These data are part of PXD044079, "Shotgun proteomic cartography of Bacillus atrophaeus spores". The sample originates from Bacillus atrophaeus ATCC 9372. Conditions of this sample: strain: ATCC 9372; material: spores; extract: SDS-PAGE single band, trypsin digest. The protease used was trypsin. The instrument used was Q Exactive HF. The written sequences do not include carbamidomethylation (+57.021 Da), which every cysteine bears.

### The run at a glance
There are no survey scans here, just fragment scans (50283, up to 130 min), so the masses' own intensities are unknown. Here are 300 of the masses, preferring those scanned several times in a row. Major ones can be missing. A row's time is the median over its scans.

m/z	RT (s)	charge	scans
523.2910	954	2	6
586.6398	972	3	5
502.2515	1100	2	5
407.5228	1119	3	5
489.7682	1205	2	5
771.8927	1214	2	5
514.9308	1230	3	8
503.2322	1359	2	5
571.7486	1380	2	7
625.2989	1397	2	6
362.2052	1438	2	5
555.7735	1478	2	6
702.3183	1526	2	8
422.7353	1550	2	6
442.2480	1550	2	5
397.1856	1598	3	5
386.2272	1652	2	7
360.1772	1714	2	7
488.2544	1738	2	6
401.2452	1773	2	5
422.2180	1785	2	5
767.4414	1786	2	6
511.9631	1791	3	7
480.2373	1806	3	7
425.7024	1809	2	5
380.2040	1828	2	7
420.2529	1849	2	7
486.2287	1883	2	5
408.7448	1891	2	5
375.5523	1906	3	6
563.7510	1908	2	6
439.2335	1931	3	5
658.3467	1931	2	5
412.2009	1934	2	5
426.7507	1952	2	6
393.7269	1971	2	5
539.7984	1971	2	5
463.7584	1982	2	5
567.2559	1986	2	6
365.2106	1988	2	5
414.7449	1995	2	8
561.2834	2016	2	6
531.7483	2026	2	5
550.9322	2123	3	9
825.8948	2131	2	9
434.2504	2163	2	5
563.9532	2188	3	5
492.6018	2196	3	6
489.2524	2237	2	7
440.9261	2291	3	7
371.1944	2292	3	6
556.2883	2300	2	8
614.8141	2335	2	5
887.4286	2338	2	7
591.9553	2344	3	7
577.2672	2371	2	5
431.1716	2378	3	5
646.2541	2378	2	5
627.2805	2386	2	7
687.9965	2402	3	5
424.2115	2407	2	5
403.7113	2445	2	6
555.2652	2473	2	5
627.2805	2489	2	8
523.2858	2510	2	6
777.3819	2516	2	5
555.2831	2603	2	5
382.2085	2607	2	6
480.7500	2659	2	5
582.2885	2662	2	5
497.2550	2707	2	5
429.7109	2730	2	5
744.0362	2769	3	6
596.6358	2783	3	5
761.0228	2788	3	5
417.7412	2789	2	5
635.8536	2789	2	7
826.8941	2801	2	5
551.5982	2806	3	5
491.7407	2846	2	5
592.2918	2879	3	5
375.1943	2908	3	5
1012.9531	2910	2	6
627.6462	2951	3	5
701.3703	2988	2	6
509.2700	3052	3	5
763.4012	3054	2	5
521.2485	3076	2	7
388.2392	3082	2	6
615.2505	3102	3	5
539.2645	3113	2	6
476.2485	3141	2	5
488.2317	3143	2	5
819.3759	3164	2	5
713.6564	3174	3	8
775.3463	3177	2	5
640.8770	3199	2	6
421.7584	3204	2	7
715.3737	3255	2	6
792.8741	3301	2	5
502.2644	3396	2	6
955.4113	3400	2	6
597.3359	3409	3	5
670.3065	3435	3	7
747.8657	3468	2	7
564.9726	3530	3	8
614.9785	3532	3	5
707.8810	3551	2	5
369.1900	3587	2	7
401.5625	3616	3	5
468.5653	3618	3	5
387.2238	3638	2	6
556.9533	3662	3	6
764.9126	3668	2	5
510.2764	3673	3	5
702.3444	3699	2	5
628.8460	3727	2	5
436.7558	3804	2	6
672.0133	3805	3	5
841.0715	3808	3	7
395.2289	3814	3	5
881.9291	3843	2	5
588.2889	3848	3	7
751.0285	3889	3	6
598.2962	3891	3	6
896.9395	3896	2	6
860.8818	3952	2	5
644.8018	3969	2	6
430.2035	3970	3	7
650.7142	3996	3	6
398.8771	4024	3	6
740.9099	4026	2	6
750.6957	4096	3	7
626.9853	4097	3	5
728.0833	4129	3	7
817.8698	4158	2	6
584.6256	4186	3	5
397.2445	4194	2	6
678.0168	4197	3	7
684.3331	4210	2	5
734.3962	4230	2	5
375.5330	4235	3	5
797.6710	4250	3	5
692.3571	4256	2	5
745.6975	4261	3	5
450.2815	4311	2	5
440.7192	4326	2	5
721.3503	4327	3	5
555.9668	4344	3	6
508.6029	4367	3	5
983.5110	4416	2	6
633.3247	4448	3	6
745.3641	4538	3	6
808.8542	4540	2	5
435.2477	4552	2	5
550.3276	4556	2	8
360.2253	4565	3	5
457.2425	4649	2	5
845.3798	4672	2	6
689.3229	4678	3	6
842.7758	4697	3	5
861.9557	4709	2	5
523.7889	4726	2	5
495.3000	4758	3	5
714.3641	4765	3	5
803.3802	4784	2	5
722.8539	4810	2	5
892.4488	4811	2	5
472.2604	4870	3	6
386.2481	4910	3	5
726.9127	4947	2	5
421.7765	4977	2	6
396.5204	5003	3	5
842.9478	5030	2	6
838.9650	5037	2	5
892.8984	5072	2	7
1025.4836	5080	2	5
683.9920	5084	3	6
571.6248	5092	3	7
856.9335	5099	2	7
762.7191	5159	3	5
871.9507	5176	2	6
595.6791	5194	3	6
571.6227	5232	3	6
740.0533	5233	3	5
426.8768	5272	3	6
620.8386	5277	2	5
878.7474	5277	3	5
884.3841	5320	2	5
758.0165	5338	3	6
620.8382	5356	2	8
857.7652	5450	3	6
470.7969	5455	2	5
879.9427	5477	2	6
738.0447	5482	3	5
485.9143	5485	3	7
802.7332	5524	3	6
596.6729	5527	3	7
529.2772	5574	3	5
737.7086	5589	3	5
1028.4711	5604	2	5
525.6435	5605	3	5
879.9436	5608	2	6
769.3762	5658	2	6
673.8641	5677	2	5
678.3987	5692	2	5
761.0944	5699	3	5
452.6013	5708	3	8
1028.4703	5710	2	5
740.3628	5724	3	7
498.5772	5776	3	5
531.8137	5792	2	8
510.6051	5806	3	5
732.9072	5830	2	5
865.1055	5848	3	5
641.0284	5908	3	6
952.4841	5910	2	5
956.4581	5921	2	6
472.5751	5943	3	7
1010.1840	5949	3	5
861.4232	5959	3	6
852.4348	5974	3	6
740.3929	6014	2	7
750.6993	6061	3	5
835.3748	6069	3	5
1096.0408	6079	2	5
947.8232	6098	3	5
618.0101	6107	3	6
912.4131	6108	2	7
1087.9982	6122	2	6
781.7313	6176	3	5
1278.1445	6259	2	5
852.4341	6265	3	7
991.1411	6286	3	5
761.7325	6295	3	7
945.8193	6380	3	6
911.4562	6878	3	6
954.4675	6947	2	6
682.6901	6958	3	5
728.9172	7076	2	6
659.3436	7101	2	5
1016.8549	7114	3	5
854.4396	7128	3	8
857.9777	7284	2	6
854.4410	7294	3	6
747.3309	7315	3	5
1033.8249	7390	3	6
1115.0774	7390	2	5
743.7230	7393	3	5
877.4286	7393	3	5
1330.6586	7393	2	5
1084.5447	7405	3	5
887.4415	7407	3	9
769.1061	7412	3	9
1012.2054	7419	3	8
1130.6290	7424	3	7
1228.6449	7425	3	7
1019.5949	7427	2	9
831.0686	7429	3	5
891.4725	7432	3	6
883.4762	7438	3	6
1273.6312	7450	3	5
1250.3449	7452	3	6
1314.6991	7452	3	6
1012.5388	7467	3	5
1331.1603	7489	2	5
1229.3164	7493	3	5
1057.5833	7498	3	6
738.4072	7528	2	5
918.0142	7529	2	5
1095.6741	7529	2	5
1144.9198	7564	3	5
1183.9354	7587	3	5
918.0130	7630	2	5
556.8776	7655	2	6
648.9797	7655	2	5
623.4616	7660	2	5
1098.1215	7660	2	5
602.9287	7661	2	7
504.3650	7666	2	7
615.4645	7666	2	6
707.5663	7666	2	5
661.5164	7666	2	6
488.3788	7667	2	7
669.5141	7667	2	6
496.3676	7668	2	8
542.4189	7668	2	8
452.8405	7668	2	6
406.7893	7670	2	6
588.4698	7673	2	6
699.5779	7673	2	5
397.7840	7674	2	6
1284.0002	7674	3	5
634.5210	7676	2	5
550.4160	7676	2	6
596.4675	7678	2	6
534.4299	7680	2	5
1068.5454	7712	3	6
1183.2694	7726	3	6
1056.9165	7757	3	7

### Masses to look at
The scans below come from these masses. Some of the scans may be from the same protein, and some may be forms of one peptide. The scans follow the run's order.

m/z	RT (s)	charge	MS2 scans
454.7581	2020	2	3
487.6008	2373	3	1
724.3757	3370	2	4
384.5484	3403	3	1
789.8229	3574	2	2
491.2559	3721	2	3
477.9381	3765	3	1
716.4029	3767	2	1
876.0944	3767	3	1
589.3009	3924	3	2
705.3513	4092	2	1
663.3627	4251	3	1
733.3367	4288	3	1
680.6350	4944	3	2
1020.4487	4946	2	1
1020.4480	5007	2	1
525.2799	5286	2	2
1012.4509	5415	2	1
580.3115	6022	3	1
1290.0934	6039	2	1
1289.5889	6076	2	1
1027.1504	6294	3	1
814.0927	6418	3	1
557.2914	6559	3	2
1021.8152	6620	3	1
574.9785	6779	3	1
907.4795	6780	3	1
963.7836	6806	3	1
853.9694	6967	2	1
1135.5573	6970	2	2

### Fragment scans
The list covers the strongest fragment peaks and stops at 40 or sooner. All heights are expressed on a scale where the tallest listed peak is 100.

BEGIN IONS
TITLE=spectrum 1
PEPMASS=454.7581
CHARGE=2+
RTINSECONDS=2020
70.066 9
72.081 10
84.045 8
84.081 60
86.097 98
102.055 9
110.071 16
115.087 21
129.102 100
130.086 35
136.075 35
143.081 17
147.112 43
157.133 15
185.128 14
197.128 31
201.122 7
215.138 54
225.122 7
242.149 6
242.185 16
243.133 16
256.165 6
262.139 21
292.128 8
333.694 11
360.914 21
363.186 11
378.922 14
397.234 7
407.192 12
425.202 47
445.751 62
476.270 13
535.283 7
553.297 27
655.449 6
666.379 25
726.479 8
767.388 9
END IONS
Peak labels: 84.045 is immonium E-18, 84.081 is immonium K-17, 86.097 is immonium L/I, 102.055 is a1, 129.102 is y1-18, 130.086 is y1-17, 136.075 is immonium Y, 147.112 is y1, 215.138 is a2, 225.122 is b2-18, 242.185 is internal LK, 243.133 is b2, 262.139 is y2, 333.694 is y5^2, 407.192 is y3-18, 425.202 is y3, 445.751 is parent-18^2, 535.283 is y4-18, 553.297 is y4, 666.379 is y5
Proposed sequence: ELLKYDK
Assignment confidence: good, 90%
From: serine-type D-Ala-D-Ala carboxypeptidase (BATR1942_10020, A0ABM5LYH5)

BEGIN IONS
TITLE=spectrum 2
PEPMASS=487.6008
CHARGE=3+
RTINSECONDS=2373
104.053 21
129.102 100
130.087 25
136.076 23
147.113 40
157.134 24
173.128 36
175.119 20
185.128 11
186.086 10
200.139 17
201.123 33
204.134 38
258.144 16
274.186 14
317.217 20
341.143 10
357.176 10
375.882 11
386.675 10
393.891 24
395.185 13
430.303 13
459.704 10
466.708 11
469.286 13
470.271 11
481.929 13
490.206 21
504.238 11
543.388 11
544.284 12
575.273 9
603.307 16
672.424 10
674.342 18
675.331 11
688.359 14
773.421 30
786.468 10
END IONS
Peak labels: 104.053 is immonium M, 129.102 is y1-18, 130.087 is y1-17, 147.113 is y1, 204.134 is y2, 317.217 is y3, 357.176 is b3-18, 386.675 is b7-17^2, 395.185 is b7^2, 430.303 is y4, 459.704 is b8^2, 481.929 is parent-17^3, 490.206 is b4, 543.388 is y5, 672.424 is y6, 675.331 is b6, 786.468 is y7
Proposed sequence: MSRN[Deamidated]GKNELLLGK
Assignment confidence: good, 95%
From: MlpA (BATR1942_06160, A0ABM5LWN6)

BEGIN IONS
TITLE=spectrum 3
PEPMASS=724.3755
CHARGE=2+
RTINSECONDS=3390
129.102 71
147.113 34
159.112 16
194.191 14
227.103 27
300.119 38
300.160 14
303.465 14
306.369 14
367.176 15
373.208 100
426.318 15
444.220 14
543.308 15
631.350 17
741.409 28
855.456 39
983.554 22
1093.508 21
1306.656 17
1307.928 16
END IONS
Peak labels: 129.102 is y1-18, 147.113 is y1, 227.103 is internal PE, 300.119 is b3-18, 373.208 is y3, 444.220 is b8-18^2, 543.308 is y5, 741.409 is y7, 855.456 is y8, 983.554 is y9
Proposed sequence: DTTFKNPTGLPEK
Assignment confidence: firm, 99%
From: serine-type D-Ala-D-Ala carboxypeptidase (BATR1942_10020, A0ABM5LYH5)

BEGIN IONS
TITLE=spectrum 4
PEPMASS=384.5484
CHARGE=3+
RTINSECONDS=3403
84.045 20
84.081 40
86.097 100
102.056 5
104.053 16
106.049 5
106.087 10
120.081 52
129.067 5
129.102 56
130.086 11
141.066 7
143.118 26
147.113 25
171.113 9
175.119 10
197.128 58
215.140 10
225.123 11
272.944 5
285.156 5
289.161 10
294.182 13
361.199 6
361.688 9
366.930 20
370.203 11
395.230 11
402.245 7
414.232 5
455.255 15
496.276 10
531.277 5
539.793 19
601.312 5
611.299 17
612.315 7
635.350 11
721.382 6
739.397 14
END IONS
Peak labels: 84.045 is immonium E-18, 84.081 is immonium K-17, 86.097 is immonium L/I, 102.056 is a1, 120.081 is immonium F, 129.102 is y1-18, 130.086 is y1-17, 143.118 is internal LG-28, 147.113 is y1, 171.113 is internal LG, 215.140 is a2, 225.123 is b2-18, 294.182 is y2, 361.199 is y6-18^2, 361.688 is y6-17^2, 370.203 is y6^2, 395.230 is y3, 414.232 is internal GLKD, 455.255 is y8^2, 496.276 is y4, 611.299 is y5, 721.382 is y6-18, 739.397 is y6
Proposed sequence: ELGLKDTTFK
Assignment confidence: firm, 99%
From: serine-type D-Ala-D-Ala carboxypeptidase (BATR1942_10020, A0ABM5LYH5)

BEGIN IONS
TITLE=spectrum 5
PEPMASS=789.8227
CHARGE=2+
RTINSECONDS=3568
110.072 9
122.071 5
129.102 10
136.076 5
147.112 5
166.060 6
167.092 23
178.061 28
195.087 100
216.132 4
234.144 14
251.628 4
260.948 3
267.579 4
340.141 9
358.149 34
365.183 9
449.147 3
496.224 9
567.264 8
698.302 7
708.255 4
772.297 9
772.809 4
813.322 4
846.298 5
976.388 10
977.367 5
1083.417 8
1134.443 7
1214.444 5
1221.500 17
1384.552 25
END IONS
Peak labels: 110.072 is immonium H, 129.102 is y1-18, 136.076 is immonium Y, 147.112 is y1, 167.092 is a2, 195.087 is b2, 216.132 is y2-18, 234.144 is y2, 340.141 is b3-18, 358.149 is b3, 365.183 is y3, 449.147 is internal DMAM, 496.224 is y4, 567.264 is y5, 698.302 is y6, 813.322 is y7, 976.388 is y8, 1083.417 is b10, 1214.444 is b11, 1221.500 is y11, 1384.552 is y12
Proposed sequence: GHYSSAYDMAMMSK
Assignment confidence: firm, 99%
From: serine-type D-Ala-D-Ala carboxypeptidase (BATR1942_10020, A0ABM5LYH5)

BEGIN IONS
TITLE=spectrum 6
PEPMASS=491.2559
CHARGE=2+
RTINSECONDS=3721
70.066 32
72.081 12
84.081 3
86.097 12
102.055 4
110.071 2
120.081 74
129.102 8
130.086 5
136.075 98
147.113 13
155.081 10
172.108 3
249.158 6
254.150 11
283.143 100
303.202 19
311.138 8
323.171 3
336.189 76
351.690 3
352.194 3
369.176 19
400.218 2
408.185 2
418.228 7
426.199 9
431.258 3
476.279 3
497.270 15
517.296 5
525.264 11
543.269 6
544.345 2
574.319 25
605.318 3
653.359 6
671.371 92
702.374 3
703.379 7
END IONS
Peak labels: 70.066 is immonium P, 72.081 is immonium V, 84.081 is immonium K-17, 120.081 is immonium F, 129.102 is y1-18, 130.086 is y1-17, 136.075 is immonium Y, 147.113 is y1, 155.081 is internal PG, 254.150 is internal PGV, 283.143 is a2, 303.202 is y3, 311.138 is b2, 336.189 is y7^2, 369.176 is internal PGVD, 400.218 is y4-18, 418.228 is y4, 426.199 is internal PGVDG, 517.296 is y5, 525.264 is internal PGVDGV, 574.319 is y6, 653.359 is y7-18, 671.371 is y7
Proposed sequence: FYPGVDGVK
Assignment confidence: firm, 99%
From: serine-type D-Ala-D-Ala carboxypeptidase (BATR1942_10020, A0ABM5LYH5)

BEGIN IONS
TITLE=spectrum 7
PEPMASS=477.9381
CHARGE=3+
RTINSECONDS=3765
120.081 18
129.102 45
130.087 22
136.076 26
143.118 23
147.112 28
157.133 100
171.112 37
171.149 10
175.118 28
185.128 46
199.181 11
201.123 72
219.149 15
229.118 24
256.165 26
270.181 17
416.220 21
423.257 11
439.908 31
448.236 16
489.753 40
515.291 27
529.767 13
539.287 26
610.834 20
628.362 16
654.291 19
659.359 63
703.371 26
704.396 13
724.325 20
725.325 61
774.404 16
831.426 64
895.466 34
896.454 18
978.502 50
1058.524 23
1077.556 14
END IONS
Peak labels: 120.081 is immonium F, 143.118 is internal AV-28, 157.133 is a2, 171.112 is internal AV, 175.118 is y1, 185.128 is b2, 256.165 is b3, 270.181 is internal AVV, 416.220 is y8^2, 489.753 is y9^2, 515.291 is y4, 539.287 is y10^2, 703.371 is y6, 774.404 is y7, 831.426 is y8, 978.502 is y9, 1077.556 is y10
Proposed sequence: AIAVVFGASTPKDR
Assignment confidence: firm, 99%
From: serine-type D-Ala-D-Ala carboxypeptidase (BATR1942_10020, A0ABM5LYH5)

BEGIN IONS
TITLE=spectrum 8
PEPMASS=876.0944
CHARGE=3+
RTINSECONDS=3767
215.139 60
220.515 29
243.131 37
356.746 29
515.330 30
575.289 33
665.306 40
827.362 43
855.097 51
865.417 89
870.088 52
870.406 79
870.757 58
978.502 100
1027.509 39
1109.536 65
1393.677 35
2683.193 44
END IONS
Peak labels: 215.139 is a2, 243.131 is b2, 665.306 is y6, 865.417 is y8, 870.088 is parent-18^3, 870.406 is parent-17^3, 978.502 is y9, 1027.509 is y18^2, 1109.536 is y10, 1393.677 is y13
Proposed sequence: ELENSKEQM[Oxidation]KGNLMLSLESTNSK
Assignment confidence: good, 90%
From: MlpA (BATR1942_06160, A0ABM5LWN6)

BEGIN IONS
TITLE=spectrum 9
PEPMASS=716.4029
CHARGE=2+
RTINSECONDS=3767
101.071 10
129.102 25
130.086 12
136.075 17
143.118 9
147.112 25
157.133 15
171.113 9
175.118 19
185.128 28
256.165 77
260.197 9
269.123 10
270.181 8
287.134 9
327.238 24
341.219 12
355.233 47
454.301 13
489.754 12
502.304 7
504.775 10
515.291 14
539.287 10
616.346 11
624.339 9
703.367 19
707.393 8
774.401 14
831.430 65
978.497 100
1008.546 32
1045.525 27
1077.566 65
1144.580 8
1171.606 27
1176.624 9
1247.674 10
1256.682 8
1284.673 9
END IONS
The same neutral mass as scan 7, at another charge and at about the same time. Shared peaks include that scan's y4, y6, y7, y8, y9, y9^2, y10 and y10^2.
Peak labels: 143.118 is internal AV-28, 157.133 is a2, 171.113 is internal AV, 175.118 is y1, 185.128 is b2, 256.165 is b3, 270.181 is internal AVV, 327.238 is a4, 355.233 is b4, 454.301 is b5, 489.754 is y9^2, 515.291 is y4, 539.287 is y10^2, 616.346 is y5, 624.339 is y12^2, 703.367 is y6, 707.393 is parent-18^2, 774.401 is y7, 831.430 is y8, 978.497 is y9, 1077.566 is y10, 1176.624 is y11, 1247.674 is y12
Proposed sequence: AIAVVFGASTPKDR
Assignment confidence: firm, 99%
From: serine-type D-Ala-D-Ala carboxypeptidase (BATR1942_10020, A0ABM5LYH5)

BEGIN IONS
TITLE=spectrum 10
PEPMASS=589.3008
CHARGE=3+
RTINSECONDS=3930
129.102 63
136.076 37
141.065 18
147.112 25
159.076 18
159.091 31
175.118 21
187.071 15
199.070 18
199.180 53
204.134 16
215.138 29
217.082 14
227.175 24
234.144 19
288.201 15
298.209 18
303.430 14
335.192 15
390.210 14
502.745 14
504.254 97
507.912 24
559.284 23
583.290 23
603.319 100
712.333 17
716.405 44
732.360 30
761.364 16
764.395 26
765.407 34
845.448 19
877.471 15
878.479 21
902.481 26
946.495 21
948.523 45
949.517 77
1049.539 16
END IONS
Peak labels: 159.091 is immonium W, 175.118 is y1, 217.082 is a2, 390.210 is y3, 504.254 is y4, 583.290 is parent-18^3, 603.319 is y5, 716.405 is y6, 902.481 is y7, 1049.539 is y8
Proposed sequence: EDTDKKFWLVNTNR
Assignment confidence: firm, 99%
From: serine-type D-Ala-D-Ala carboxypeptidase (BATR1942_10020, A0ABM5LYH5)

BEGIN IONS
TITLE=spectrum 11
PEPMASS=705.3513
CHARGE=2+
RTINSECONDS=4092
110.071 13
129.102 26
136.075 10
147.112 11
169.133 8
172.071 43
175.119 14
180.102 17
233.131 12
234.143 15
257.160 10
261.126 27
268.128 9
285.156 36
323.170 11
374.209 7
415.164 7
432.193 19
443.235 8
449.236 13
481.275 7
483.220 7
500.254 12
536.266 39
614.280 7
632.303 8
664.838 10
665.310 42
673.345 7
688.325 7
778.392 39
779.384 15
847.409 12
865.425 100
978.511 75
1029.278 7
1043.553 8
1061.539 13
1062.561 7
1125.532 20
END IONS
Against scan 8, the neutral mass is about 1216.57 Da lighter. The peaks in common include scan 8's y6, y8 and y9.
Peak labels: 129.102 is y1-18, 147.112 is y1, 172.071 is b2, 233.131 is internal LM[Oxidation]-28, 234.143 is y2, 257.160 is a3, 261.126 is internal LM[Oxidation], 268.128 is b3-17, 285.156 is b3, 374.209 is internal LM[Oxidation]L, 415.164 is b4-17, 432.193 is b4, 449.236 is y4, 481.275 is b5-64, 536.266 is y5, 632.303 is b6, 665.310 is y6, 673.345 is parent-64^2, 778.392 is y7, 847.409 is y8-18, 865.425 is y8, 978.511 is y9, 1061.539 is y10-64, 1125.532 is y10
Proposed sequence: GNLM[Oxidation]LSLESTNSK
Assignment confidence: firm, 99%
From: MlpA (BATR1942_06160, A0ABM5LWN6)

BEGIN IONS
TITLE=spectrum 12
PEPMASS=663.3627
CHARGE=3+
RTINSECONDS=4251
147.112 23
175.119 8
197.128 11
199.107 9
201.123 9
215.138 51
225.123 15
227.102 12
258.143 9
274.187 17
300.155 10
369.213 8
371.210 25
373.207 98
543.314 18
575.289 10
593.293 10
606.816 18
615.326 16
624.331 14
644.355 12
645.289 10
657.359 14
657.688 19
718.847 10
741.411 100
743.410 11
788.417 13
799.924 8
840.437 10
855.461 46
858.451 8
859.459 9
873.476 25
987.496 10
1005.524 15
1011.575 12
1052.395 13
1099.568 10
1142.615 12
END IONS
Compared with scan 3, this peptide measures about 540.33 Da heavier. Shared peaks include scan 3's y1, y3, y5, y7 and y8.
Peak labels: 147.112 is y1, 199.107 is internal PT, 215.138 is a2, 225.123 is b2-18, 227.102 is internal PE, 258.143 is y2-18, 300.155 is b3, 369.213 is internal PTGL, 371.210 is y7^2, 373.207 is y3, 543.314 is y5, 615.326 is b11-18^2, 624.331 is b11^2, 644.355 is y6, 657.359 is parent-18^3, 657.688 is parent-17^3, 741.411 is y7, 788.417 is y14^2, 799.924 is b15-17^2, 840.437 is b8-18, 855.461 is y8, 858.451 is b8, 859.459 is b8 M+1, 873.476 is y16^2, 987.496 is b9-18, 1005.524 is b9
Proposed sequence: ELGLKDTTFKNPTGLPEK
Assignment confidence: firm, 99%
From: serine-type D-Ala-D-Ala carboxypeptidase (BATR1942_10020, A0ABM5LYH5)

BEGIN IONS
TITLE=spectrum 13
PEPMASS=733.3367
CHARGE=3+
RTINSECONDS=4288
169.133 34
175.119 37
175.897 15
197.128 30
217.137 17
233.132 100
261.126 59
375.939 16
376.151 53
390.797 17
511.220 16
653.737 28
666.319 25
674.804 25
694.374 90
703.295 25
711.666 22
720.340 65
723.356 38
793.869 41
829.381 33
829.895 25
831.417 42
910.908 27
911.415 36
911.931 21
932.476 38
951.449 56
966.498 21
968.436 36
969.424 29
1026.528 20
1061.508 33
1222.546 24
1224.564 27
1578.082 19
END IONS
Peak labels: 175.119 is y1, 197.128 is b2-64, 233.132 is a2, 261.126 is b2, 376.151 is b3, 694.374 is y5, 720.340 is y11^2, 793.869 is y12^2, 829.381 is y13^2, 831.417 is y6, 910.908 is y14^2, 911.415 is y14^2 M+1, 932.476 is y7, 968.436 is y15^2, 1061.508 is y8, 1224.564 is y9
Proposed sequence: M[Oxidation]LDYAFSQYETHPMYKR at M+2
Assignment confidence: firm, 99%
From: serine-type D-Ala-D-Ala carboxypeptidase (BATR1942_10020, A0ABM5LYH5)

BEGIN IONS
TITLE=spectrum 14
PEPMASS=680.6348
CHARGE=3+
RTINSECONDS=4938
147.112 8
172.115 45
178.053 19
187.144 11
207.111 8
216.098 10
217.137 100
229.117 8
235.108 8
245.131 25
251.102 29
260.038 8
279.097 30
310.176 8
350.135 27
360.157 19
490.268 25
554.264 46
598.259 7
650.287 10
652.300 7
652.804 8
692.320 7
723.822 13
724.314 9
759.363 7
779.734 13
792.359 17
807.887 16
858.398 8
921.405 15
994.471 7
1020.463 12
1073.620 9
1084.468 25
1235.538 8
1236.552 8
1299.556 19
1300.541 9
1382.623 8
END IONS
Peak labels: 147.112 is y1, 207.111 is internal YA-28, 216.098 is internal SQ, 217.137 is a2, 229.117 is internal LD, 235.108 is internal YA, 245.131 is b2, 251.102 is internal DY-28, 279.097 is internal DY, 310.176 is y2, 350.135 is internal DYA, 360.157 is b3, 490.268 is y4-64, 554.264 is y4, 598.259 is y9-17^2, 650.287 is y10^2, 723.822 is y11^2, 792.359 is y6, 921.405 is y7, 1084.468 is y8, 1299.556 is y10, 1382.623 is y11-64
Proposed sequence: MLDYAFSQYETHPM[Oxidation]YK
Assignment confidence: firm, 99%
From: serine-type D-Ala-D-Ala carboxypeptidase (BATR1942_10020, A0ABM5LYH5)

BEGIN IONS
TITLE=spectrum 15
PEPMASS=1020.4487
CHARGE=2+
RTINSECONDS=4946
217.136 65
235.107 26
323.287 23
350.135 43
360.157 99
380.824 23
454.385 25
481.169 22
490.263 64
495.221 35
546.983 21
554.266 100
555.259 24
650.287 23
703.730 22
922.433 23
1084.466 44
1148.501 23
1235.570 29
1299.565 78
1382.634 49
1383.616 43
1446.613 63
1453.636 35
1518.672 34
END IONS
Same neutral mass as scan 14, at another charge and at about the same time. Shared peaks include that scan's b3, y4, y8, y10 and y10^2.
Peak labels: 217.136 is a2, 235.107 is internal YA, 350.135 is internal DYA, 360.157 is b3, 490.263 is y4-64, 554.266 is y4, 650.287 is y10^2, 1084.466 is y8, 1235.570 is y10-64, 1299.565 is y10, 1382.634 is y11-64, 1446.613 is y11
Proposed sequence: MLDYAFSQYETHPM[Oxidation]YK
Assignment confidence: good, 90%
From: serine-type D-Ala-D-Ala carboxypeptidase (BATR1942_10020, A0ABM5LYH5)

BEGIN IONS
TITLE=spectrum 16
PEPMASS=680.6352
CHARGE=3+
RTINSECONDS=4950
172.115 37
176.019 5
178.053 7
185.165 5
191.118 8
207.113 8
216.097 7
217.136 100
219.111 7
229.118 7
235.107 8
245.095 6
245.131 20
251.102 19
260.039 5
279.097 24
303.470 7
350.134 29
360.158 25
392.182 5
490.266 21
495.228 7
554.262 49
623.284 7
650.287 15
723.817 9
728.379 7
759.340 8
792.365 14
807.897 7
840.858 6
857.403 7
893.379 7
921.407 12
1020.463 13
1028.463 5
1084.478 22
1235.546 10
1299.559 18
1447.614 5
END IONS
The same neutral mass as scan 15, at another charge and at about the same time. The peaks in common include scan 15's b3, y4, y8, y10 and y10^2.
Peak labels: 191.118 is internal AF-28, 207.113 is internal YA-28, 216.097 is internal SQ, 217.136 is a2, 219.111 is internal AF, 229.118 is internal LD, 235.107 is internal YA, 245.095 is internal PM[Oxidation], 245.131 is b2, 251.102 is internal DY-28, 279.097 is internal DY, 350.134 is internal DYA, 360.158 is b3, 392.182 is internal LDY, 490.266 is y4-64, 554.262 is y4, 650.287 is y10^2, 723.817 is y11^2, 759.340 is y12^2, 792.365 is y6, 840.858 is y13^2, 921.407 is y7, 1084.478 is y8, 1299.559 is y10
Proposed sequence: MLDYAFSQYETHPM[Oxidation]YK
Assignment confidence: firm, 99%
From: serine-type D-Ala-D-Ala carboxypeptidase (BATR1942_10020, A0ABM5LYH5)

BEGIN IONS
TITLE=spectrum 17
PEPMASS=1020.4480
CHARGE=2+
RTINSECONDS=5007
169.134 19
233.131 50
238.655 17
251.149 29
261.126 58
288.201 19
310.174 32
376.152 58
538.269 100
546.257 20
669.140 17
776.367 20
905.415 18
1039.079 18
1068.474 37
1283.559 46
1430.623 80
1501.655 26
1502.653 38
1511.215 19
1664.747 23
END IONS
Peak labels: 233.131 is a2, 261.126 is b2, 310.174 is y2, 376.152 is b3, 538.269 is y4, 776.367 is y6, 905.415 is y7, 1068.474 is y8, 1283.559 is y10, 1430.623 is y11, 1501.655 is y12, 1502.653 is b12, 1664.747 is y13
Proposed sequence: M[Oxidation]LDYAFSQYETHPMYK
Assignment confidence: firm, 99%
From: serine-type D-Ala-D-Ala carboxypeptidase (BATR1942_10020, A0ABM5LYH5)

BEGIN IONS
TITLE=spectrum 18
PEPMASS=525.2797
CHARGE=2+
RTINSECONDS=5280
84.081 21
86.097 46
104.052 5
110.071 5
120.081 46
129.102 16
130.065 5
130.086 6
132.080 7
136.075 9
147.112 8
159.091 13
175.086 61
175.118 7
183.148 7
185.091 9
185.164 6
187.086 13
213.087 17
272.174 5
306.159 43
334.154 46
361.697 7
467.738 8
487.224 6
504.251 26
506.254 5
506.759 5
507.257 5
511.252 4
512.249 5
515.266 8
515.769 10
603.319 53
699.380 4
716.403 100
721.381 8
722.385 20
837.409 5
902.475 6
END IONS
Compared with scan 10, this peptide measures about 716.34 Da lighter. Shared peaks include that scan's y1, y4, y5, y6 and y7.
Peak labels: 86.097 is immonium L/I, 120.081 is immonium F, 159.091 is immonium W, 175.118 is y1, 306.159 is a2, 334.154 is b2, 487.224 is y4-17, 504.251 is y4, 603.319 is y5, 699.380 is y6-17, 716.403 is y6, 902.475 is y7
Proposed sequence: FWLVNTNR
Assignment confidence: firm, 99%
From: serine-type D-Ala-D-Ala carboxypeptidase (BATR1942_10020, A0ABM5LYH5)

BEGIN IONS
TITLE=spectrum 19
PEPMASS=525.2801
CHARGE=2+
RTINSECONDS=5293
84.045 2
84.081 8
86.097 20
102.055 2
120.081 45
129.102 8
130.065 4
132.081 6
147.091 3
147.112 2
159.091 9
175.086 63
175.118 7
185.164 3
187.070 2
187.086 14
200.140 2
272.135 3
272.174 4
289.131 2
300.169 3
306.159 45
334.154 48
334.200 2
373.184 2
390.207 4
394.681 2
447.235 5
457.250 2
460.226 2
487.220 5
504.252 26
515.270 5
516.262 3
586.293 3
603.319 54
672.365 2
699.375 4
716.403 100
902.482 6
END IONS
The same precursor as scan 18 and at about the same time. Recurring here: that scan's b2, y1, y4, y5, y6 and y7.
Peak labels: 86.097 is immonium L/I, 120.081 is immonium F, 159.091 is immonium W, 175.118 is y1, 272.135 is y2-17, 272.174 is internal WL-28, 300.169 is internal WL, 306.159 is a2, 334.154 is b2, 373.184 is y3-17, 390.207 is y3, 447.235 is b3, 487.220 is y4-17, 504.252 is y4, 586.293 is y5-17, 603.319 is y5, 699.375 is y6-17, 716.403 is y6, 902.482 is y7
Proposed sequence: FWLVNTNR
Assignment confidence: firm, 99%
From: serine-type D-Ala-D-Ala carboxypeptidase (BATR1942_10020, A0ABM5LYH5)

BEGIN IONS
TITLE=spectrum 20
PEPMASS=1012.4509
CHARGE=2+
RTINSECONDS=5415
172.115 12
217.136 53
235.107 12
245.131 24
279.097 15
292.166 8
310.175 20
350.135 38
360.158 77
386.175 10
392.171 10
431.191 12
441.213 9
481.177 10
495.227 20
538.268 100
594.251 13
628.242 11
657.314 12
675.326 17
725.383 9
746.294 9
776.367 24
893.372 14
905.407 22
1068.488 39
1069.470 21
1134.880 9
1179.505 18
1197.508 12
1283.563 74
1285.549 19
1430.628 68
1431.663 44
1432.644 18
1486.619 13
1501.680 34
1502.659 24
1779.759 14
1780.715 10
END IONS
Compared with scan 17, the neutral mass is about 15.99 Da lighter. Shared peaks include that scan's y2, y4, y6, y7, y8, y10, y11 and y12. Shifted by that mass: scan 17's b2 to 245.131, b3 to 360.158.
Peak labels: 217.136 is a2, 235.107 is internal YA, 245.131 is b2, 279.097 is internal DY, 292.166 is y2-18, 310.175 is y2, 350.135 is internal DYA, 360.158 is b3, 441.213 is y3, 538.268 is y4, 594.251 is b5, 675.326 is y5, 776.367 is y6, 905.407 is y7, 1068.488 is y8, 1179.505 is y9-17, 1283.563 is y10, 1430.628 is y11, 1486.619 is b12, 1501.680 is y12, 1779.759 is y14
Proposed sequence: MLDYAFSQYETHPMYK
Assignment confidence: firm, 99%
From: serine-type D-Ala-D-Ala carboxypeptidase (BATR1942_10020, A0ABM5LYH5)

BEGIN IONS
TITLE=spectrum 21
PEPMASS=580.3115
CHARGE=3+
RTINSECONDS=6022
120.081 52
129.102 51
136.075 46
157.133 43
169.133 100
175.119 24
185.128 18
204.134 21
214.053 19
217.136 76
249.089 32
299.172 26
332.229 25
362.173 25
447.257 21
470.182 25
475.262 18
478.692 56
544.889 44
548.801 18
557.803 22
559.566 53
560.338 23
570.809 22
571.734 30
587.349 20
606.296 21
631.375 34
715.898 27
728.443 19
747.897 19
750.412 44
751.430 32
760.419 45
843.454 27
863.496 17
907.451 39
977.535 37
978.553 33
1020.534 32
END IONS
Peak labels: 129.102 is y1-18, 204.134 is y2, 217.136 is a2, 332.229 is y3, 362.173 is internal TM[Oxidation]L, 447.257 is y4, 560.338 is y5, 606.296 is b5, 631.375 is y6, 715.898 is y13-64^2, 747.897 is y13^2, 760.419 is y7, 843.454 is y8-64, 907.451 is y8, 1020.534 is y9
Proposed sequence: IMTM[Oxidation]LLIM[Oxidation]EALDKGK
Assignment confidence: good, 90%
Other possibilities: IM[Oxidation]TMLLIM[Oxidation]EALDKGK [speculative, 10%]
Localization is not certain.
From: serine-type D-Ala-D-Ala carboxypeptidase (BATR1942_10020, A0ABM5LYH5)

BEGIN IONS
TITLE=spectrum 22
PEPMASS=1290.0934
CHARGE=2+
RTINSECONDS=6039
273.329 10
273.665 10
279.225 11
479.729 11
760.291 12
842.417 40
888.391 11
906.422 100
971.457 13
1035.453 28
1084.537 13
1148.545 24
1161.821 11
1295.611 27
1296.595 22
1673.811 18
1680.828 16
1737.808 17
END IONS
Peak labels: 842.417 is y8-64, 888.391 is y8-18, 906.422 is y8, 971.457 is y9-64, 1035.453 is y9, 1148.545 is y10, 1295.611 is y11, 1680.828 is y15, 1737.808 is y16
Proposed sequence: TSEYAASMGGSQIFLEPGEEM[Oxidation]TVK at M+1
Assignment confidence: good, 85%
Other possibilities: TSEYAASMGGSQIFLEP[Oxidation]GEEMTVK at M+1 [speculative, 5%]
Localization is not certain.
From: serine-type D-Ala-D-Ala carboxypeptidase (BATR1942_10020, A0ABM5LYH5)

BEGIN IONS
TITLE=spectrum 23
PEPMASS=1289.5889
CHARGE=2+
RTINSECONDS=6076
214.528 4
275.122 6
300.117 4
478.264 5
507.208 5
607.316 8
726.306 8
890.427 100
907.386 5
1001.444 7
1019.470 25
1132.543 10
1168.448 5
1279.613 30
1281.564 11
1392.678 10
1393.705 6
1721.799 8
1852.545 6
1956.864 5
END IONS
Peak labels: 300.117 is b3-18, 478.264 is y4, 607.316 is y5, 890.427 is y8, 1001.444 is y9-18, 1019.470 is y9, 1132.543 is y10, 1168.448 is b12-18, 1279.613 is y11, 1281.564 is b13-18, 1721.799 is b17-64
Proposed sequence: TSEYAASM[Oxidation]GGSQIFLEPGEEMTVK
Assignment confidence: good, 90%
From: serine-type D-Ala-D-Ala carboxypeptidase (BATR1942_10020, A0ABM5LYH5)

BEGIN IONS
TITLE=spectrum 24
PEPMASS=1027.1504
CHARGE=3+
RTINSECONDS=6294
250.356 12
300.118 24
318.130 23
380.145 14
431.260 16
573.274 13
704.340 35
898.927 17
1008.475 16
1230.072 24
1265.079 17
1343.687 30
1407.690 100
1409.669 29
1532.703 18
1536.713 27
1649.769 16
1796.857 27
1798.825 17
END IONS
Peak labels: 300.118 is b3-18, 318.130 is b3, 380.145 is internal SEY, 704.340 is y12^2, 898.927 is y15^2, 1407.690 is y12, 1536.713 is y13, 1649.769 is y14, 1796.857 is y15
Proposed sequence: TSEYAASMGGSQIFLEPGEEM[Oxidation]TVKEMLK
Assignment confidence: speculative, 30%
Other possibilities: TSEYAASMGGSQIFLEPGEEMTVKEM[Oxidation]LK [speculative, 30%]
Localization is not certain.
From: serine-type D-Ala-D-Ala carboxypeptidase (BATR1942_10020, A0ABM5LYH5), if the peptide is right

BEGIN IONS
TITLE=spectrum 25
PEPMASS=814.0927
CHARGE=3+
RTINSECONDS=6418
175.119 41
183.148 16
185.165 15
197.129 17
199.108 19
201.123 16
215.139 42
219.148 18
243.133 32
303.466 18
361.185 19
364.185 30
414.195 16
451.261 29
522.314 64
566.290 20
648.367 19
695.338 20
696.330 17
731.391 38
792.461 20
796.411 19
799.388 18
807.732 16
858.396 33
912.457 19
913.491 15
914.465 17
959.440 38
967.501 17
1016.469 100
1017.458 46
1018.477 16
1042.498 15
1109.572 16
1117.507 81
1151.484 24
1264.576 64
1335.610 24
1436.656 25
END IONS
Peak labels: 175.119 is y1, 215.139 is a2, 243.133 is b2, 451.261 is y3, 566.290 is y4, 695.338 is y5, 807.732 is parent-18^3, 858.396 is y6, 959.440 is y7, 1016.469 is y8, 1042.498 is y17^2, 1117.507 is y9, 1264.576 is y10, 1335.610 is y11, 1436.656 is y12
Proposed sequence: ELLKYDKITAFTGTYEDYLR at M+1
Assignment confidence: good, 90%
From: serine-type D-Ala-D-Ala carboxypeptidase (BATR1942_10020, A0ABM5LYH5)

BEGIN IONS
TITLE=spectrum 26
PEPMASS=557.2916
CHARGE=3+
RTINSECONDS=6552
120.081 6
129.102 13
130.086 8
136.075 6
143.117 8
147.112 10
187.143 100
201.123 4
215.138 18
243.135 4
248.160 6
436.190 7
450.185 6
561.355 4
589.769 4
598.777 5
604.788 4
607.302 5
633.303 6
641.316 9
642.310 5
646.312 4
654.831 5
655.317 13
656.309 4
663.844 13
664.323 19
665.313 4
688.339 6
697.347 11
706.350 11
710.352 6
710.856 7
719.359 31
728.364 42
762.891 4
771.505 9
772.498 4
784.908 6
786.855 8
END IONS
Peak labels: 129.102 is y1-18, 130.086 is y1-17, 147.112 is y1, 187.143 is a2, 201.123 is internal LS, 215.138 is b2, 243.135 is internal IE, 248.160 is y2, 561.355 is y5, 607.302 is y11^2, 663.844 is y12^2, 719.359 is y13-18^2, 728.364 is y13^2, 784.908 is y14^2
Proposed sequence: TIELSTSEPISLLTK, carrying a calcium ion in place of two protons (+37.947 Da) at an undetermined site
Assignment confidence: good, 90%
From: serine-type D-Ala-D-Ala carboxypeptidase (BATR1942_10020, A0ABM5LYH5)

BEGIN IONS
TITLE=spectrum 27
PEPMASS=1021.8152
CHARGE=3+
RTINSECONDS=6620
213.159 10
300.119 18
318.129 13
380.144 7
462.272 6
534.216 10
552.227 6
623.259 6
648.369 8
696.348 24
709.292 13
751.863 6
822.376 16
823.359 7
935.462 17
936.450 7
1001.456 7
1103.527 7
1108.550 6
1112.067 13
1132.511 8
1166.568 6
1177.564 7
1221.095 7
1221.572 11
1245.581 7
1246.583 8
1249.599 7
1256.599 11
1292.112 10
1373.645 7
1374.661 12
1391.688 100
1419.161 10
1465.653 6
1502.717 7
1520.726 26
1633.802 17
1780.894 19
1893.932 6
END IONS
Peak labels: 300.119 is b3-18, 318.129 is b3, 380.144 is internal SEY, 534.216 is b5-18, 552.227 is b5, 623.259 is b6, 648.369 is y5, 696.348 is y12^2, 751.863 is y13-18^2, 1103.527 is y20-17^2, 1108.550 is y9, 1112.067 is y20^2, 1177.564 is y21^2, 1221.095 is y22^2, 1256.599 is y23^2, 1292.112 is y24^2, 1373.645 is y25^2, 1374.661 is y12-17, 1391.688 is y12, 1502.717 is y13-18, 1520.726 is y13, 1633.802 is y14, 1780.894 is y15, 1893.932 is y16
Proposed sequence: TSEYAASMGGSQIFLEPGEEMTVKEMLK
Assignment confidence: good, 90%
From: serine-type D-Ala-D-Ala carboxypeptidase (BATR1942_10020, A0ABM5LYH5)

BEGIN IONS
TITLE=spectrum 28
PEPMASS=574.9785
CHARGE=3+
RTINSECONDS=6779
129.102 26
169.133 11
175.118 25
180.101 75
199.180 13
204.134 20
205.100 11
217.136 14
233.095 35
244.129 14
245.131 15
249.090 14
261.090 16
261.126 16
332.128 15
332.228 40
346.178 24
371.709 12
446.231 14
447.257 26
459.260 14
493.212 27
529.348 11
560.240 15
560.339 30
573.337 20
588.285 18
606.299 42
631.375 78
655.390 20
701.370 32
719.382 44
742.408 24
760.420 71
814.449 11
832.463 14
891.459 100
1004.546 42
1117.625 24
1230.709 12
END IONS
Compared with scan 21, the neutral mass is about 16.00 Da lighter. The peaks in common include that scan's b5, y2, y3, y4, y5, y6 and y7. Shifted by that mass: that scan's y8 to 891.459, y9 to 1004.546.
Peak labels: 129.102 is y1-18, 204.134 is y2, 205.100 is internal MT-28, 217.136 is a2, 233.095 is internal MT, 244.129 is internal DK, 245.131 is b2, 249.090 is internal TM[Oxidation], 261.090 is internal ME, 261.126 is internal M[Oxidation]L, 332.128 is internal MEA, 332.228 is y3, 346.178 is b3, 371.709 is y7-18^2, 446.231 is y8^2, 447.257 is y4, 493.212 is b4, 560.339 is y5, 588.285 is b5-18, 606.299 is b5, 631.375 is y6, 701.370 is b6-18, 719.382 is b6, 742.408 is y7-18, 760.420 is y7, 814.449 is b7-18, 832.463 is b7, 891.459 is y8, 1004.546 is y9, 1117.625 is y10, 1230.709 is y11
Proposed sequence: IMTM[Oxidation]LLIMEALDKGK
Assignment confidence: good, 90%
Other possibilities: IM[Oxidation]TMLLIMEALDKGK [speculative, 10%]
Localization is not certain.
From: serine-type D-Ala-D-Ala carboxypeptidase (BATR1942_10020, A0ABM5LYH5)

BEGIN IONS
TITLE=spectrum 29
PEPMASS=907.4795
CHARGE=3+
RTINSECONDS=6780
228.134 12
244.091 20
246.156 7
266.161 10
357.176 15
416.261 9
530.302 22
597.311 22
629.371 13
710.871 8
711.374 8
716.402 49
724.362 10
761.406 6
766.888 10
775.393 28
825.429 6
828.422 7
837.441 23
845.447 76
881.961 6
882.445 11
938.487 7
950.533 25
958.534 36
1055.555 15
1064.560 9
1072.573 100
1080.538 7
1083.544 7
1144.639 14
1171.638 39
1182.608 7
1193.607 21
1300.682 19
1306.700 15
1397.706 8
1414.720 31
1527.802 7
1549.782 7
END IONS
Peak labels: 228.134 is internal IN, 244.091 is internal NE, 246.156 is y2, 266.161 is b2, 357.176 is internal INE, 416.261 is y4, 530.302 is y5, 597.311 is b10^2, 629.371 is y6, 710.871 is b12^2, 711.374 is b12^2 M+1, 716.402 is y7, 724.362 is b6, 766.888 is b13-17^2, 775.393 is b13^2, 828.422 is y8-17, 837.441 is b7, 845.447 is y8, 881.961 is b15^2, 938.487 is b16^2, 950.533 is b8, 958.534 is y9, 1055.555 is y10-17, 1064.560 is b9, 1072.573 is y10, 1171.638 is y11, 1193.607 is b10, 1300.682 is y12, 1306.700 is b11, 1397.706 is y13-17, 1414.720 is y13, 1527.802 is y14, 1549.782 is b13
Proposed sequence: HKTLDEIINELNEVNLESVNGLAR
Assignment confidence: firm, 99%
From: MlpA (BATR1942_06160, A0ABM5LWN6)

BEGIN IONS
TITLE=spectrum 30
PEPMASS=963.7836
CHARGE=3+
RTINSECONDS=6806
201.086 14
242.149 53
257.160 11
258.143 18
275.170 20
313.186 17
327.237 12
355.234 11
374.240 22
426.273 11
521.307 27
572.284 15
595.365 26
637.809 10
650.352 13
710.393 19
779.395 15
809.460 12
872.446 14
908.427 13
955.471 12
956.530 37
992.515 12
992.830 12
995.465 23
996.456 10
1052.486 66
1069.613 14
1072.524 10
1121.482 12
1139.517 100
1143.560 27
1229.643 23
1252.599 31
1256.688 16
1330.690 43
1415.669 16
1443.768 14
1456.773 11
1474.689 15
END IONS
Peak labels: 201.086 is internal AE, 242.149 is b3, 257.160 is y2-18, 258.143 is y2-17, 275.170 is y2, 327.237 is a4, 355.234 is b4, 374.240 is y3, 426.273 is b5, 521.307 is y4, 650.352 is y5, 779.395 is y6, 908.427 is y7, 995.465 is y8, 1052.486 is y9, 1072.524 is b12, 1139.517 is y10, 1143.560 is b13, 1252.599 is y11, 1415.669 is y12, 1474.689 is b16
Proposed sequence: GIAIASGNDSSVAMAEYISGSEEEFVQK
Assignment confidence: firm, 99%
From: serine-type D-Ala-D-Ala carboxypeptidase (BATR1942_10020, A0ABM5LYH5)

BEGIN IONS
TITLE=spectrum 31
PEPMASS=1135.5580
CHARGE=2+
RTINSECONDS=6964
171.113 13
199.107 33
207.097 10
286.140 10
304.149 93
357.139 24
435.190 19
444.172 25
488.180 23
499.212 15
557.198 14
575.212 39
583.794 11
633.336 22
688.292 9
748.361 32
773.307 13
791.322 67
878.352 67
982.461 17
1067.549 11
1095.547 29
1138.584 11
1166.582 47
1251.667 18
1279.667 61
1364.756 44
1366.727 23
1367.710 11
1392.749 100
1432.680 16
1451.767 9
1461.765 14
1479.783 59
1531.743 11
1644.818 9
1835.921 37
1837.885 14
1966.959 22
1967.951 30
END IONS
Peak labels: 171.113 is internal PT-28, 199.107 is internal PT, 207.097 is y2, 286.140 is y3-18, 304.149 is y3, 357.139 is internal PSGD, 435.190 is y4, 488.180 is internal PSGDM, 583.794 is b10^2, 633.336 is b5, 748.361 is b6, 773.307 is y8-18, 791.322 is y8, 878.352 is y9, 982.461 is b8, 1067.549 is a9, 1095.547 is b9, 1138.584 is a10, 1166.582 is b10, 1251.667 is a11, 1279.667 is b11, 1364.756 is a12, 1392.749 is b12, 1461.765 is b13-18, 1479.783 is b13, 1835.921 is b17, 1966.959 is b18, 1967.951 is b18 M+1
Proposed sequence: RIFTDDYALALISPSGDMPTS
Assignment confidence: firm, 99%
From: MlpA (BATR1942_06160, A0ABM5LWN6)

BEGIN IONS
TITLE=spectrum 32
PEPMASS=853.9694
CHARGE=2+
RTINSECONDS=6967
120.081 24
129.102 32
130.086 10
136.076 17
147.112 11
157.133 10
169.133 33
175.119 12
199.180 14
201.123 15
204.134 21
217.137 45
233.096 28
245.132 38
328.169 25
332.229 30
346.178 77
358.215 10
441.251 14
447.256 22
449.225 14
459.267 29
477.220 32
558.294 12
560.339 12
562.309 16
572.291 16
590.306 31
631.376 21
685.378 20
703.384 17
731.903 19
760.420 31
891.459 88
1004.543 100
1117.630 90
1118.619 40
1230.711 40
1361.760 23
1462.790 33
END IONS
Against scan 28, the neutral mass is about 15.99 Da lighter. The peaks in common include that scan's y4, y5, y6, y7, y8, y9, y10 and y11. Shifted by that mass: scan 28's b4 to 477.220, b5 to 590.306, b6 to 703.384.
Peak labels: 129.102 is y1-18, 130.086 is y1-17, 147.112 is y1, 204.134 is y2, 217.137 is a2, 233.096 is internal MT, 245.132 is b2, 328.169 is b3-18, 332.229 is y3, 346.178 is b3, 358.215 is internal MLL, 447.256 is y4, 449.225 is a4, 477.220 is b4, 560.339 is y5, 562.309 is a5, 572.291 is b5-18, 590.306 is b5, 631.376 is y6, 685.378 is b6-18, 703.384 is b6, 731.903 is y13^2, 760.420 is y7, 891.459 is y8, 1004.543 is y9, 1117.630 is y10, 1230.711 is y11, 1361.760 is y12, 1462.790 is y13
Proposed sequence: IMTMLLIMEALDKGK
Assignment confidence: firm, 99%
From: serine-type D-Ala-D-Ala carboxypeptidase (BATR1942_10020, A0ABM5LYH5)

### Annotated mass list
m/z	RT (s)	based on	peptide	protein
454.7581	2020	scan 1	ELLKYDK	serine-type D-Ala-D-Ala carboxypeptidase (A0ABM5LYH5)
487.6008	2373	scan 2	MSRN[Deamidated]GKNELLLGK	MlpA (A0ABM5LWN6)
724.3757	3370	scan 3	DTTFKNPTGLPEK	serine-type D-Ala-D-Ala carboxypeptidase (A0ABM5LYH5)
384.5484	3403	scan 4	ELGLKDTTFK	serine-type D-Ala-D-Ala carboxypeptidase (A0ABM5LYH5)
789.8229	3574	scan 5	GHYSSAYDMAMMSK	serine-type D-Ala-D-Ala carboxypeptidase (A0ABM5LYH5)
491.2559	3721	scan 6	FYPGVDGVK	serine-type D-Ala-D-Ala carboxypeptidase (A0ABM5LYH5)
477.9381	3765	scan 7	AIAVVFGASTPKDR	serine-type D-Ala-D-Ala carboxypeptidase (A0ABM5LYH5)
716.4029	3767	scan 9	AIAVVFGASTPKDR	serine-type D-Ala-D-Ala carboxypeptidase (A0ABM5LYH5)
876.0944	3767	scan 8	ELENSKEQM[Oxidation]KGNLMLSLESTNSK	MlpA (A0ABM5LWN6)
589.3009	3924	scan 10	EDTDKKFWLVNTNR	serine-type D-Ala-D-Ala carboxypeptidase (A0ABM5LYH5)
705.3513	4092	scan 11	GNLM[Oxidation]LSLESTNSK	MlpA (A0ABM5LWN6)
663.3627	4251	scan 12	ELGLKDTTFKNPTGLPEK	serine-type D-Ala-D-Ala carboxypeptidase (A0ABM5LYH5)
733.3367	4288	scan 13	M[Oxidation]LDYAFSQYETHPMYKR at M+2	serine-type D-Ala-D-Ala carboxypeptidase (A0ABM5LYH5)
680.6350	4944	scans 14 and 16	MLDYAFSQYETHPM[Oxidation]YK	serine-type D-Ala-D-Ala carboxypeptidase (A0ABM5LYH5)
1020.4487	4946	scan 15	MLDYAFSQYETHPM[Oxidation]YK	serine-type D-Ala-D-Ala carboxypeptidase (A0ABM5LYH5)
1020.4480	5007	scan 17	M[Oxidation]LDYAFSQYETHPMYK	serine-type D-Ala-D-Ala carboxypeptidase (A0ABM5LYH5)
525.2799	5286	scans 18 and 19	FWLVNTNR	serine-type D-Ala-D-Ala carboxypeptidase (A0ABM5LYH5)
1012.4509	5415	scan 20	MLDYAFSQYETHPMYK	serine-type D-Ala-D-Ala carboxypeptidase (A0ABM5LYH5)
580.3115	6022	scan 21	IMTM[Oxidation]LLIM[Oxidation]EALDKGK (site uncertain)	serine-type D-Ala-D-Ala carboxypeptidase (A0ABM5LYH5)
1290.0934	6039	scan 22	TSEYAASMGGSQIFLEPGEEM[Oxidation]TVK at M+1 (site uncertain)	serine-type D-Ala-D-Ala carboxypeptidase (A0ABM5LYH5)
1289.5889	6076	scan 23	TSEYAASM[Oxidation]GGSQIFLEPGEEMTVK	serine-type D-Ala-D-Ala carboxypeptidase (A0ABM5LYH5)
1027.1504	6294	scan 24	TSEYAASMGGSQIFLEPGEEM[Oxidation]TVKEMLK (only a guess)	serine-type D-Ala-D-Ala carboxypeptidase (A0ABM5LYH5), if the peptide is right
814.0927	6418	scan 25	ELLKYDKITAFTGTYEDYLR at M+1	serine-type D-Ala-D-Ala carboxypeptidase (A0ABM5LYH5)
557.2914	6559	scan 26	TIELSTSEPISLLTK + a calcium ion in place of two protons (+37.947 Da) (site open)	serine-type D-Ala-D-Ala carboxypeptidase (A0ABM5LYH5)
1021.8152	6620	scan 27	TSEYAASMGGSQIFLEPGEEMTVKEMLK	serine-type D-Ala-D-Ala carboxypeptidase (A0ABM5LYH5)
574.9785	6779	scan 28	IMTM[Oxidation]LLIMEALDKGK (site uncertain)	serine-type D-Ala-D-Ala carboxypeptidase (A0ABM5LYH5)
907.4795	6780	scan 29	HKTLDEIINELNEVNLESVNGLAR	MlpA (A0ABM5LWN6)
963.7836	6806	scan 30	GIAIASGNDSSVAMAEYISGSEEEFVQK	serine-type D-Ala-D-Ala carboxypeptidase (A0ABM5LYH5)
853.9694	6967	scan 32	IMTMLLIMEALDKGK	serine-type D-Ala-D-Ala carboxypeptidase (A0ABM5LYH5)
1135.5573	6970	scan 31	RIFTDDYALALISPSGDMPTS	MlpA (A0ABM5LWN6)

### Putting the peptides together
- Scans 1, 3, 4, 5, 6, 7, 9, 10, 12, 13, 14, 15, 16, 17, 18, 19, 20, 21, 22, 23, 25, 26, 27, 28, 30 and 32: 17 peptides of serine-type D-Ala-D-Ala carboxypeptidase (BATR1942_10020, A0ABM5LYH5). These scans cover residues 68-82, 91-146, 153-218, 222-230, 252-265, 272-288 and 304-318 of its 389 residues. Scan 24 may belong here too.
- Scans 2, 8, 11, 29 and 31: 5 peptides of MlpA (BATR1942_06160, A0ABM5LWN6). These scans cover residues 330-410 of its 410 residues.